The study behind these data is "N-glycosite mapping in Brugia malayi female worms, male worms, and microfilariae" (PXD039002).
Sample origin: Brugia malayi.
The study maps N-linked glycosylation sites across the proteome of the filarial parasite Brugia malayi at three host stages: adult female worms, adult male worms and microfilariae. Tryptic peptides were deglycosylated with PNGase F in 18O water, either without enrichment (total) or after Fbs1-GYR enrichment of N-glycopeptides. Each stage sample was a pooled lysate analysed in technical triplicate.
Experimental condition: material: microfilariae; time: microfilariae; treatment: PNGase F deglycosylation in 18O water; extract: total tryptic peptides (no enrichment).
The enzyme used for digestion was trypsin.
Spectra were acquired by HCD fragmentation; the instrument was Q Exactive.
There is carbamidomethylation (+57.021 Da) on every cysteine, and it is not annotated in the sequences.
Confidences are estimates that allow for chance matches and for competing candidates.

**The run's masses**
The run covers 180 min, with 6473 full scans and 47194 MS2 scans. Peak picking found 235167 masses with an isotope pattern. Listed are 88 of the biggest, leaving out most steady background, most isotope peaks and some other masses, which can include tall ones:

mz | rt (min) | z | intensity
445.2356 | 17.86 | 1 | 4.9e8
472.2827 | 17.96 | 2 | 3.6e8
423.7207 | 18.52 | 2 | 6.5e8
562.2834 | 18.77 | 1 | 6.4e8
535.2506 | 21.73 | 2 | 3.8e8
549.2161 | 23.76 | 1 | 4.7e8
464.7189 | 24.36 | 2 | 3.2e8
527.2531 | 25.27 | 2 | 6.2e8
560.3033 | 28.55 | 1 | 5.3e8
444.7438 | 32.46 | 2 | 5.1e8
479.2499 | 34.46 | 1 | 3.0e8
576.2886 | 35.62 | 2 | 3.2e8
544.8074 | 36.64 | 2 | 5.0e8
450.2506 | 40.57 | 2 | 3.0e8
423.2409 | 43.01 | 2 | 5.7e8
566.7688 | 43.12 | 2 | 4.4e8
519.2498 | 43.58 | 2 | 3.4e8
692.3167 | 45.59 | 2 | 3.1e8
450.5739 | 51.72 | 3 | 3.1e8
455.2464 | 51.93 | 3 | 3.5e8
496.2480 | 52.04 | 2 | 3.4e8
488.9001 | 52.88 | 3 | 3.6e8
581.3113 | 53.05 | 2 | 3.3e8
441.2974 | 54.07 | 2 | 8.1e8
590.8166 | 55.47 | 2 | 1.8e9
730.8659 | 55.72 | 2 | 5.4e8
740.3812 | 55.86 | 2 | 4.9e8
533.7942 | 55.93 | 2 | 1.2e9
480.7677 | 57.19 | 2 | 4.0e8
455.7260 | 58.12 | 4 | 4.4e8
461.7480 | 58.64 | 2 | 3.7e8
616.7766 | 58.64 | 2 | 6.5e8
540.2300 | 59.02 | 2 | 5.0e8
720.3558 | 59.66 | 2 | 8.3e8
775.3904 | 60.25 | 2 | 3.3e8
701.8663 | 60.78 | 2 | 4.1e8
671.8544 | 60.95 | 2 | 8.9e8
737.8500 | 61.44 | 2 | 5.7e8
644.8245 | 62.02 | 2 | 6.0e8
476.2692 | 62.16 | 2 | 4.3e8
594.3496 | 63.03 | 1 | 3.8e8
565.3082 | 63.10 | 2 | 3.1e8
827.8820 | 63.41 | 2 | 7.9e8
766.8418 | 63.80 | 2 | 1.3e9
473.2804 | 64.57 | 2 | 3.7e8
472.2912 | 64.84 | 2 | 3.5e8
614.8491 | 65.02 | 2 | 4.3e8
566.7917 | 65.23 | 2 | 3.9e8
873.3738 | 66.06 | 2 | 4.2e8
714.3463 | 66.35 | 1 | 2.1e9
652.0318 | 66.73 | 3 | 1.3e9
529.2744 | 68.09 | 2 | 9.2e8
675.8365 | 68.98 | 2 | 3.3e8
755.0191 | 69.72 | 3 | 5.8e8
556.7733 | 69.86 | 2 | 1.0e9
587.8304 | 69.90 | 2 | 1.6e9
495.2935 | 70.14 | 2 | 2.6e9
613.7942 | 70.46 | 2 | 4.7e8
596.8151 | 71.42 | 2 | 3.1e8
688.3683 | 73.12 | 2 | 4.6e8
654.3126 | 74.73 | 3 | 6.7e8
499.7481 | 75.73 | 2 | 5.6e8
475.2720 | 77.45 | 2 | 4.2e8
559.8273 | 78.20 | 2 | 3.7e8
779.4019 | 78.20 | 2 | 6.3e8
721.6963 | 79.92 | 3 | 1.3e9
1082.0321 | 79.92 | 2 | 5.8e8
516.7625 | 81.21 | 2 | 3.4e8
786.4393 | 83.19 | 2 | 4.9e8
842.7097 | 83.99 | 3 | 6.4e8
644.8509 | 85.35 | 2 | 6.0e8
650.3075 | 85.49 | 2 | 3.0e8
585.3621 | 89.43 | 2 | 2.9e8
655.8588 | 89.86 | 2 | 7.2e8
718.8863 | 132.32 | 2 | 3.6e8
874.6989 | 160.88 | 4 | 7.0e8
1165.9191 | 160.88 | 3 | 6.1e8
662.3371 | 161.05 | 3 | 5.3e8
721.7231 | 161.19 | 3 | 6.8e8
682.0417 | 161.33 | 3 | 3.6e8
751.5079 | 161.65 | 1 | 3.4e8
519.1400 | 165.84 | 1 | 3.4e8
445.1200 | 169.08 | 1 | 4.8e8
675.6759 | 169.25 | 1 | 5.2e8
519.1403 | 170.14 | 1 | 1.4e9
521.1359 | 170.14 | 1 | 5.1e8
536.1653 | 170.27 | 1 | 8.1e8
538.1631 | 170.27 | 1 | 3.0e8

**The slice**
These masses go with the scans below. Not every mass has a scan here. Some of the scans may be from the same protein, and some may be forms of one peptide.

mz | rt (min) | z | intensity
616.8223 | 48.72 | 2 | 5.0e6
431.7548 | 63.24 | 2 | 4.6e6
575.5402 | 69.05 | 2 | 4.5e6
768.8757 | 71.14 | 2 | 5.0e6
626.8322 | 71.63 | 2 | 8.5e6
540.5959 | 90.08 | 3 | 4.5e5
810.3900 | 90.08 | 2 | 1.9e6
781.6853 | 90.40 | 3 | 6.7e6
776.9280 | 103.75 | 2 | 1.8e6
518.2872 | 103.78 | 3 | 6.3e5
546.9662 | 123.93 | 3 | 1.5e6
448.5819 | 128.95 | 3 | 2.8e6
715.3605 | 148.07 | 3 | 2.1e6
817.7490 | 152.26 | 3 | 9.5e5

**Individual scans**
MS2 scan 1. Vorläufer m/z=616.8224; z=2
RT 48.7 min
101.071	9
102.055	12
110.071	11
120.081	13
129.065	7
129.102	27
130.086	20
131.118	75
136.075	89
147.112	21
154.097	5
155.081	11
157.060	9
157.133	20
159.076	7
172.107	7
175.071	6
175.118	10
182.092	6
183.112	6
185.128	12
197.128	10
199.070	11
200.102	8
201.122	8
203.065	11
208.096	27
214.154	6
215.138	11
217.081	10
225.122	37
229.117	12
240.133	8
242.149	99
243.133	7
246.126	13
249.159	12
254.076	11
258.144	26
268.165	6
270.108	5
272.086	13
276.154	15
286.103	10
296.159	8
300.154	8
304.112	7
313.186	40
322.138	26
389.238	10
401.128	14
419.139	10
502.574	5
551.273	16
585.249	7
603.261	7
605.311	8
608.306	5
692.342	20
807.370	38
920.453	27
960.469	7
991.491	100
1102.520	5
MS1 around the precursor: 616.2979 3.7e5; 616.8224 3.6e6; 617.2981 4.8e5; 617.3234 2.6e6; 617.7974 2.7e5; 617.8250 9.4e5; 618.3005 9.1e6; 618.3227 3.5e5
Call: LQAIDSSEIEK
Chance of being right: 99%
Matched peaks: 147.112: y1 +K; 276.154: y2 +E; 389.238: y3 +I; 605.311: y5 +SE; 692.342: y6 +S; 807.370: y7 +D; 920.453: y8 +I; 991.491: y9 +A; 242.149: b2 +LQ; 313.186: b3 +A; 129.102: y1-H2O; 130.086: y1-NH3; 258.144: y2-H2O; 1102.520: y10-NH3; 551.273: y10-H2O(2+); 225.122: b2-NH3; 296.159: b3-NH3; 214.154: a2; 608.306: precursor-NH3(2+); 157.060: SS-H2O internal; 157.133: AI-CO internal; 172.107: QA-CO internal; 175.071: SS internal; 185.128: AI internal; 199.070: SE-H2O internal; 200.102: QA internal; 201.122: ID-CO internal; 203.065: DS internal; 215.138: EI-CO internal; 217.081: SE internal; 229.117: ID internal; 243.133: EI internal; 286.103: SSE-H2O internal; 300.154: AID internal; 304.112: SSE internal; 419.139: DSSE internal; 101.071: immonium Q; 102.055: immonium E

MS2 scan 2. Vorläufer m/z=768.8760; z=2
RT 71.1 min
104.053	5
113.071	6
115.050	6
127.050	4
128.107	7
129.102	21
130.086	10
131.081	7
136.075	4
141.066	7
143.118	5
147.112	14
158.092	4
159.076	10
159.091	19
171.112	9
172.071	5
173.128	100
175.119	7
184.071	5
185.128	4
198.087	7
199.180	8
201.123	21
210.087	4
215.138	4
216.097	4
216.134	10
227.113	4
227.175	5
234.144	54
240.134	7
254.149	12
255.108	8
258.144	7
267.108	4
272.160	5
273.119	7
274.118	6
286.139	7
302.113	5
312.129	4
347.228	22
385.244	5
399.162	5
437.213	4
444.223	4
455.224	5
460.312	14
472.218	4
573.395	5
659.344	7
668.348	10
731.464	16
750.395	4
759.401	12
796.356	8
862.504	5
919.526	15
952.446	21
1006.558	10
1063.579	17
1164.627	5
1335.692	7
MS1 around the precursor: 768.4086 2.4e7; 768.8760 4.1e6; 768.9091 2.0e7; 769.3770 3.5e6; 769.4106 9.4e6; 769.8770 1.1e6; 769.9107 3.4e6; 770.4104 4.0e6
Call: VADWIGVTQYNDR
Chance of being right: 99%
Matched peaks: 175.119: y1 +R; 796.356: y6; 952.446: y8 +GV; 171.112: b2 +VA; 286.139: b3 +D; 472.218: b4 +W; 158.092: y1-NH3; 273.119: y2-NH3; 143.118: a2; 258.144: a3; 444.223: a4; 136.075: immonium Y; 159.091: immonium W

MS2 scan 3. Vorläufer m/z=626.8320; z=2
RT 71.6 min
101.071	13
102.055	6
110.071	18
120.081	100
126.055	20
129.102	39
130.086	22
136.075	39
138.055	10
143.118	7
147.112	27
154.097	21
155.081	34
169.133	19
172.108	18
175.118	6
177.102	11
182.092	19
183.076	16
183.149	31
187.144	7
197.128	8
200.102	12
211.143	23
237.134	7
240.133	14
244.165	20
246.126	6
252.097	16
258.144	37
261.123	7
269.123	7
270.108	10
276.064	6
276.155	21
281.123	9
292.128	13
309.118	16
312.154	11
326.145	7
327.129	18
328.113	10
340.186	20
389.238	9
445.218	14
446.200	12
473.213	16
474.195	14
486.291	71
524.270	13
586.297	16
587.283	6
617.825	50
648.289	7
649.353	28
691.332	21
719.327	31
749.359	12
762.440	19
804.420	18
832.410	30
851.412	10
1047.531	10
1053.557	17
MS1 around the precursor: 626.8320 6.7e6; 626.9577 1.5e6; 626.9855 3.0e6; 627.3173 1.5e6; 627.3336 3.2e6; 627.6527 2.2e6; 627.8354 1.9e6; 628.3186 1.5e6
Call: QASGFLYPLEK
Chance of being right: 99%
Matched peaks: 147.112: y1 +K; 276.155: y2 +E; 389.238: y3 +L; 486.291: y4 +P; 649.353: y5 +Y; 762.440: y6 +L; 1053.557: y9 +SGF; 200.102: b2 +QA; 129.102: y1-H2O; 130.086: y1-NH3; 258.144: y2-H2O; 182.092: b2-H2O; 183.076: b2-NH3; 269.123: b3-H2O; 270.108: b3-NH3; 326.145: b4-H2O; 327.129: b4-NH3; 473.213: b5-H2O; 474.195: b5-NH3; 586.297: b6-H2O; 587.283: b6-NH3; 749.359: b7-H2O; 101.071: a1; 172.108: a2; 617.825: precursor-H2O(2+); 183.149: PL-CO internal; 211.143: PL internal; 261.123: YP internal; 292.128: SGF internal; 340.186: PLE internal; 102.055: immonium E; 120.081: immonium F; 136.075: immonium Y

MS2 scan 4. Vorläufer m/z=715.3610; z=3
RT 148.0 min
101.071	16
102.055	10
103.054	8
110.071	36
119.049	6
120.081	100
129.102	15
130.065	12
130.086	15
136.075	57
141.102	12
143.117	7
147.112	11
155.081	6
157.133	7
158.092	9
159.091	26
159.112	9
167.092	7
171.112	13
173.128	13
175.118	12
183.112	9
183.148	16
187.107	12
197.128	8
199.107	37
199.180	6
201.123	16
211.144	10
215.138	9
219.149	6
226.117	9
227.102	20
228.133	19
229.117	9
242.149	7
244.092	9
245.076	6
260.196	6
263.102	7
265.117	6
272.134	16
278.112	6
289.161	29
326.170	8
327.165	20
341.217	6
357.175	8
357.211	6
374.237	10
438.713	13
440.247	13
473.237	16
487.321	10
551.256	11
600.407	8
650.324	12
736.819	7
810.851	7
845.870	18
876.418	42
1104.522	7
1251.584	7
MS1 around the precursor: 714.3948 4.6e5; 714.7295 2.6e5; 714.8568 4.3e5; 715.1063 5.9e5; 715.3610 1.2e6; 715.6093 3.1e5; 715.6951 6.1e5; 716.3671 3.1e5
Call: (+42.01)-GVQLDQPLFDLPEVFDNR
Chance of being right: 99%
Matched peaks: 175.118: y1 +R; 289.161: y2 +N; 551.256: y4 +FD; 650.324: y5 +V; 876.418: y7 +PE; 438.713: y7(2+); 1104.522: y9 +DL; 199.107: b2 +(+42.01)-GV; 327.165: b3 +Q; 440.247: b4 +L; 158.092: y1-NH3; 272.134: y2-NH3; 171.112: a2; 326.170: DLP internal; 341.217: VQL internal; 357.175: QLD internal; 473.237: PLFD internal; 101.071: immonium Q; 102.055: immonium E; 120.081: immonium F

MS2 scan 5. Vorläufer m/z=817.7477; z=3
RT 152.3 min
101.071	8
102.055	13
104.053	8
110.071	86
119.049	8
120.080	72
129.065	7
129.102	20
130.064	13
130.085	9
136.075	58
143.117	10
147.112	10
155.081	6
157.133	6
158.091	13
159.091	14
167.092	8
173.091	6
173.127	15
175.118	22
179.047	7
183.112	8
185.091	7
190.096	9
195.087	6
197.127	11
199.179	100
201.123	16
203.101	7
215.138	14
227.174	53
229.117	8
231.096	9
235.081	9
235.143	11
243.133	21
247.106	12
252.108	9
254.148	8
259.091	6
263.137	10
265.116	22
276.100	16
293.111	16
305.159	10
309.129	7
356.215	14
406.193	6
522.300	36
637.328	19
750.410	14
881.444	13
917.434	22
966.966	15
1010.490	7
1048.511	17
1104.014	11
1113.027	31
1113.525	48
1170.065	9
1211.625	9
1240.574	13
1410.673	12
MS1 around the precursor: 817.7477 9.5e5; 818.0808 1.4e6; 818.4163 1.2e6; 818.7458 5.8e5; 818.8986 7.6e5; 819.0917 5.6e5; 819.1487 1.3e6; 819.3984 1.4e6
Call: ILEYVTANHGLTEEMLDSLFR
Chance of being right: 99%
Matched peaks: 175.118: y1 +R; 522.300: y4 +SLF; 637.328: y5 +D; 750.410: y6 +L; 881.444: y7 +M; 1010.490: y8 +E; 1240.574: y10 +TE; 1410.673: y12 +GL; 917.434: y16(2+); 966.966: y17(2+) +V; 1048.511: y18(2+) +Y; 1113.027: y19(2+) +E; 227.174: b2 +IL; 356.215: b3 +E; 1211.625: b11; 158.091: y1-NH3; 305.159: y2-NH3; 1104.014: y19-H2O(2+); 199.179: a2; 155.081: TA-H2O internal; 167.092: HG-CO internal; 173.091: TA internal; 173.127: VT-CO internal; 183.112: VT-H2O internal; 195.087: HG internal; 197.127: LT-H2O internal; 201.123: VT internal; 203.101: TE-CO internal; 215.138: LT internal; 229.117: LD internal; 231.096: TE internal; 235.143: YV-CO internal; 243.133: LE internal; 252.108: NH internal; 259.091: EE internal; 263.137: YV internal; 265.116: EY-CO internal; 293.111: EY internal; 309.129: NHG internal; 406.193: LEY internal; 102.055: immonium E; 104.053: immonium M; 110.071: immonium H; 120.080: immonium F; 136.075: immonium Y; 1113.525: y19(2+) isotope

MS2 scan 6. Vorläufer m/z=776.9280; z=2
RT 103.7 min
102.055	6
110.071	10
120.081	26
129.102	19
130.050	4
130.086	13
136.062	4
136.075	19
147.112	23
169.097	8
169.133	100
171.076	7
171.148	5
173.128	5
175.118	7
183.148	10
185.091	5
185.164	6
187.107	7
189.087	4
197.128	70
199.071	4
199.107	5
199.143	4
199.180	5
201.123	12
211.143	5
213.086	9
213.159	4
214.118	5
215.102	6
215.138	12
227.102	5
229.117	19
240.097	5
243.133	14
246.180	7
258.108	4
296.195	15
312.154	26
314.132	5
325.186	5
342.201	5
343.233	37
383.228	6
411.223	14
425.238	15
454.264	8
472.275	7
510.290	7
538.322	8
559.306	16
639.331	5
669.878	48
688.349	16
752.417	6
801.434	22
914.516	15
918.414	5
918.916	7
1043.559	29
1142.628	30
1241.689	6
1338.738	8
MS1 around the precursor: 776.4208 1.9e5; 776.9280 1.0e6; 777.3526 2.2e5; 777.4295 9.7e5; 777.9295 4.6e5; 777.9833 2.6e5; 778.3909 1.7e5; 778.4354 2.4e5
Call: VDPVVEILESEPVK
Chance of being right: 99%
Matched peaks: 147.112: y1 +K; 246.180: y2 +V; 343.233: y3 +P; 472.275: y4 +E; 559.306: y5 +S; 688.349: y6 +E; 801.434: y7 +L; 914.516: y8 +I; 1043.559: y9 +E; 1142.628: y10 +V; 1241.689: y11 +V; 1338.738: y12 +P; 669.878: y12(2+); 215.102: b2 +VD; 312.154: b3 +P; 411.223: b4 +V; 510.290: b5 +V; 639.331: b6 +E; 752.417: b7 +I; 129.102: y1-H2O; 130.086: y1-NH3; 454.264: y4-H2O; 187.107: a2; 383.228: a4; 169.133: PV-CO internal; 171.148: VV-CO internal; 185.091: DP-CO internal; 197.128: PV internal; 199.107: EP-CO internal; 199.143: VV internal; 201.123: VE-CO internal; 213.086: DP internal; 215.138: EI-CO internal; 227.102: EP internal; 229.117: VE internal; 243.133: EI internal; 296.195: PVV internal; 314.132: SEP internal; 342.201: VEI internal; 425.238: PVVE internal; 538.322: PVVEI internal; 102.055: immonium E

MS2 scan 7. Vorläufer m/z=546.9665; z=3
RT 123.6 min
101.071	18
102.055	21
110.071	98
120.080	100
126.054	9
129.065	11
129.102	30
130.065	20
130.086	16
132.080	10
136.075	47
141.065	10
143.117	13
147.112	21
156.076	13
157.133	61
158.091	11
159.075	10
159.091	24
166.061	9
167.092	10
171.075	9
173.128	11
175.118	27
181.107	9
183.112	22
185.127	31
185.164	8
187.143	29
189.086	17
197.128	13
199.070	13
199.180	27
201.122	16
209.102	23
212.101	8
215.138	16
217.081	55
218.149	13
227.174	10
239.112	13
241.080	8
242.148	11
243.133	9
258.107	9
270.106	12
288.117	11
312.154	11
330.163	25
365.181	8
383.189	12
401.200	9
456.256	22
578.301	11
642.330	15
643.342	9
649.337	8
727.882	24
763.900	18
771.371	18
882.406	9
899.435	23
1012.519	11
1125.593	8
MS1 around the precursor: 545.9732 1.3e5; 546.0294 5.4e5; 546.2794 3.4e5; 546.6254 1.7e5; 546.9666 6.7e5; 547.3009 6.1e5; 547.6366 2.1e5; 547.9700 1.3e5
Call: LASEILLQEWTHAK
Chance of being right: 99%
Matched peaks: 147.112: y1 +K; 218.149: y2 +A; 456.256: y4 +TH; 642.330: y5 +W; 771.371: y6 +E; 899.435: y7 +Q; 1012.519: y8 +L; 1125.593: y9 +L; 727.882: y12(2+) +SEI; 185.127: b2 +LA; 401.200: b4 +SE; 129.102: y1-H2O; 130.086: y1-NH3; 201.122: y2-NH3; 882.406: y7-NH3; 383.189: b4-H2O; 157.133: a2; 270.106: ASE-H2O internal; 288.117: ASE internal; 312.154: SEI-H2O internal; 330.163: SEI internal; 101.071: immonium Q; 102.055: immonium E; 110.071: immonium H; 159.091: immonium W

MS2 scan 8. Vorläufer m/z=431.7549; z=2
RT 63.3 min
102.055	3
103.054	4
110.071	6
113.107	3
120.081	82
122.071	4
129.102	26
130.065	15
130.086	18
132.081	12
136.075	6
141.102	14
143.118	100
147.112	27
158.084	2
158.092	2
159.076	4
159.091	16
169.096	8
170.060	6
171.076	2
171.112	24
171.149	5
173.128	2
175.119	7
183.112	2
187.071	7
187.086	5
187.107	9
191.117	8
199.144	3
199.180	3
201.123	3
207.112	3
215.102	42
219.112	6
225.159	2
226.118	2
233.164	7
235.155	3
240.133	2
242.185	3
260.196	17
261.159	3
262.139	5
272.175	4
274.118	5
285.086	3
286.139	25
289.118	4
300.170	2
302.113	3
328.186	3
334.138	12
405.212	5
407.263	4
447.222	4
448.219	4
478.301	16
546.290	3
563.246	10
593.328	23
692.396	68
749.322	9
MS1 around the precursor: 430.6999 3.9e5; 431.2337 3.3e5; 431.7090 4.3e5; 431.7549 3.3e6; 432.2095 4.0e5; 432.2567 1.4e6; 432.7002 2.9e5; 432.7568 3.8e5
Call: AVVDAFLK
Chance of being right: 99%
Matched peaks: 147.112: y1 +K; 260.196: y2 +L; 407.263: y3 +F; 478.301: y4 +A; 593.328: y5 +D; 692.396: y6 +V; 171.112: b2 +AV; 129.102: y1-H2O; 130.086: y1-NH3; 143.118: a2; 242.185: a3; 159.076: DA-CO internal; 171.149: VV-CO internal; 187.071: DA internal; 187.107: VD-CO internal; 191.117: AF-CO internal; 199.144: VV internal; 215.102: VD internal; 219.112: AF internal; 233.164: FL-CO internal; 261.159: FL internal; 286.139: VDA internal; 334.138: DAF internal; 447.222: DAFL internal; 120.081: immonium F

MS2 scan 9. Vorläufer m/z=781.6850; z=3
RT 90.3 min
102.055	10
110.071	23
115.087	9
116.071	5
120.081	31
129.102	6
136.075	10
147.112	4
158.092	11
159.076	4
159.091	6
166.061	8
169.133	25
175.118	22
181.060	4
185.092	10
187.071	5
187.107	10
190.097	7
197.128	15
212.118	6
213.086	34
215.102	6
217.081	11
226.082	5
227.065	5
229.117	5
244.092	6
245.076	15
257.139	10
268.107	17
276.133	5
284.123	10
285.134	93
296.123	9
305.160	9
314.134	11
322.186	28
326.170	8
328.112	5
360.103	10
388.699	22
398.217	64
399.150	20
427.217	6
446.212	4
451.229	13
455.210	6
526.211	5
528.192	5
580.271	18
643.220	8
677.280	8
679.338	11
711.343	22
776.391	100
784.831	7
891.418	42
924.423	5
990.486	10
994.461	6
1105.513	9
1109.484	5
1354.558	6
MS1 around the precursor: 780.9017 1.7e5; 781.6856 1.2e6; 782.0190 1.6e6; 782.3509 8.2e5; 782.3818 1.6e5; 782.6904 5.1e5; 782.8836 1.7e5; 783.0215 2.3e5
Call: FHIPTDPDADEDVDPVEEFR
Chance of being right: 99%
Matched peaks: 175.118: y1 +R; 322.186: y2 +F; 451.229: y3 +E; 580.271: y4 +E; 679.338: y5 +V; 776.391: y6 +P; 388.699: y6(2+); 891.418: y7 +D; 446.212: y7(2+); 990.486: y8 +V; 1105.513: y9 +D; 285.134: b2 +FH; 398.217: b3 +I; 711.343: b6 +PTD; 994.461: b9 +PDA; 1109.484: b10 +D; 677.280: b12(2+) +ED; 158.092: y1-NH3; 305.160: y2-NH3; 257.139: a2; 159.076: DA-CO internal; 169.133: PV-CO internal; 185.092: DP-CO internal; 187.071: DA internal; 187.107: DV-CO internal; 197.128: PV internal; 213.086: DP internal; 215.102: DV internal; 217.081: TD internal; 227.065: DE-H2O internal; 229.117: VE internal; 245.076: DE internal; 284.123: PDA internal; 296.123: PTD-H2O internal; 314.134: PTD internal; 326.170: PVE internal; 328.112: DPD internal; 360.103: DED internal; 399.150: DPDA internal; 427.217: IPTD internal; 455.210: PVEE internal; 526.211: PTDPD internal; 528.192: PDADE internal; 643.220: PDADED internal; 102.055: immonium E; 110.071: immonium H; 120.081: immonium F

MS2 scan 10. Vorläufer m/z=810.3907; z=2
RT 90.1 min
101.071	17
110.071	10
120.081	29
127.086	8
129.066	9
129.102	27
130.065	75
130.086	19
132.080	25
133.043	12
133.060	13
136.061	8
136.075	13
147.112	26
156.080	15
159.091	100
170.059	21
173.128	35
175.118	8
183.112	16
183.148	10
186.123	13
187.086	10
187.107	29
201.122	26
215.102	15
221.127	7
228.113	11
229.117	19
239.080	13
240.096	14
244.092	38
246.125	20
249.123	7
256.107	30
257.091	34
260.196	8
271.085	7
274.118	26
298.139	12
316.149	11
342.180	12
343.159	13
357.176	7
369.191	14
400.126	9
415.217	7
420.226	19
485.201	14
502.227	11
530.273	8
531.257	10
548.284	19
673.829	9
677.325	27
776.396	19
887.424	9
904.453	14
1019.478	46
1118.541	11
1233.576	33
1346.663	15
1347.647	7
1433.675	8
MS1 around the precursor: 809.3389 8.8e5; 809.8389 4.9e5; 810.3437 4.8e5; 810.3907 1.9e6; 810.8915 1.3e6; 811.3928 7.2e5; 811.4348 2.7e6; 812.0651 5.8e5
Call: WSIDVDQVEQCIK
Chance of being right: 99%
Matched peaks: 147.112: y1 +K; 260.196: y2 +I; 420.226: y3 +C; 548.284: y4 +Q; 677.325: y5 +E; 776.396: y6 +V; 904.453: y7 +Q; 1019.478: y8 +D; 1118.541: y9 +V; 1233.576: y10 +D; 1346.663: y11 +I; 673.829: y11(2+); 1433.675: y12 +S; 274.118: b2 +WS; 502.227: b4 +ID; 129.102: y1-H2O; 130.086: y1-NH3; 530.273: y4-H2O; 531.257: y4-NH3; 887.424: y7-NH3; 256.107: b2-H2O; 369.191: b3-H2O; 246.125: a2; 173.128: SI-CO internal; 183.112: SI-H2O internal; 187.107: DV-CO internal; 201.122: SI internal; 215.102: DV internal; 229.117: ID internal; 244.092: DQ internal; 298.139: SID-H2O internal; 316.149: SID internal; 343.159: VDQ internal; 357.176: QVE internal; 415.217: SIDV internal; 101.071: immonium Q; 133.043: immonium C(cam); 159.091: immonium W

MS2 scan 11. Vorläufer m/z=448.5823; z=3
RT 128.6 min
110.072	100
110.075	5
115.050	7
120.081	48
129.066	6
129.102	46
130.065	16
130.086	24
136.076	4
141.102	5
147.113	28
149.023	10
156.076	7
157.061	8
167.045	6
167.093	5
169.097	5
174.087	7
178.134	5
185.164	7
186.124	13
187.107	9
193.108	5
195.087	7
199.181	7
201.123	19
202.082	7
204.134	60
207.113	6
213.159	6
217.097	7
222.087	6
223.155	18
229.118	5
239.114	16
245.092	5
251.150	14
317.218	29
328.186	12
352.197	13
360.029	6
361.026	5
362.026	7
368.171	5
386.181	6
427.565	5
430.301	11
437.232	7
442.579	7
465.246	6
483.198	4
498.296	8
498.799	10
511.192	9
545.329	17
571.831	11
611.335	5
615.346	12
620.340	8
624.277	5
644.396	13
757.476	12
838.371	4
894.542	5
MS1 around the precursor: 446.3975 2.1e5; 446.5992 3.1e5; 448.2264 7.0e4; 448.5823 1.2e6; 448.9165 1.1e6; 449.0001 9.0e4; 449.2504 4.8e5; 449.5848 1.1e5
Call: NSFTHLVDLLGK
Chance of being right: 99%
Matched peaks: 147.113: y1 +K; 204.134: y2 +G; 317.218: y3 +L; 430.301: y4 +L; 545.329: y5 +D; 644.396: y6 +V; 757.476: y7 +L; 894.542: y8 +H; 498.296: y9(2+) +T; 571.831: y10(2+) +F; 615.346: y11(2+) +S; 202.082: b2 +NS; 129.102: y1-H2O; 130.086: y1-NH3; 186.124: y2-H2O; 187.107: y2-NH3; 174.087: a2; 442.579: precursor-H2O(3+); 185.164: LV-CO internal; 201.123: DL-CO internal; 213.159: LV internal; 223.155: HL-CO internal; 229.118: DL internal; 239.114: TH internal; 251.150: HL internal; 328.186: LVD internal; 352.197: THL internal; 368.171: FTH-H2O internal; 386.181: FTH internal; 465.246: HLVD internal; 110.072: immonium H; 120.081: immonium F; 498.799: y9(2+) isotope

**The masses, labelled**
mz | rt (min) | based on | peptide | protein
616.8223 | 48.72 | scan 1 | LQAIDSSEIEK | FACT complex subunit SSRP1 (A0A0K0J6D4)
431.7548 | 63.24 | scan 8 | AVVDAFLK | bma-lcmt-1
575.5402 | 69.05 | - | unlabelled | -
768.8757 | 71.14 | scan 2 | VADWIGVTQYNDR | bma-eif-3.d
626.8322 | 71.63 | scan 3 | QASGFLYPLEK | FACT complex subunit SSRP1 (A0A0K0J6D4)
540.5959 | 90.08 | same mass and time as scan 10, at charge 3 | WSIDVDQVEQCIK | FACT complex subunit SSRP1 (A0A0K0J6D4)
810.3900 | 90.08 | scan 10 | WSIDVDQVEQCIK | FACT complex subunit SSRP1 (A0A0K0J6D4)
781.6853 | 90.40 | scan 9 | FHIPTDPDADEDVDPVEEFR | FACT complex subunit SSRP1 (A0A0K0J6D4)
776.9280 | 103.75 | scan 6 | VDPVVEILESEPVK | Bm1_11985
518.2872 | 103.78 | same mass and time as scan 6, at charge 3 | VDPVVEILESEPVK | Bm1_11985
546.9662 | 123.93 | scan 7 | LASEILLQEWTHAK | Bm1_11985
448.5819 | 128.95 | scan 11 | NSFTHLVDLLGK | Hypoxia up-regulated protein 1 (A0A0H5SB56)
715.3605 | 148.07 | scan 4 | (+42.01)-GVQLDQPLFDLPEVFDNR | bma-eif-3.d
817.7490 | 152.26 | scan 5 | ILEYVTANHGLTEEMLDSLFR | Bm1_11985

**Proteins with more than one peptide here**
- Scans 1, 3, 9 and 10: 4 peptides of FACT complex subunit SSRP1 (Bm2524, A0A0K0J6D4). These scans cover residues 39-49, 92-104, 164-183 and 348-358 of its 685 residues.
- Scans 2 and 4: 2 peptides of Eukaryotic translation initiation factor 3 subunit D (bma-eif-3.d, A0A1P6C516). These scans cover residues 2-19 and 48-60 of its 583 residues.
- Scans 5, 6 and 7: 3 peptides of Eukaryotic translation initiation factor 3 subunit E (Bm1_11985, A8NY27). These scans cover residues 85-98, 111-131 and 171-184 of its 440 residues.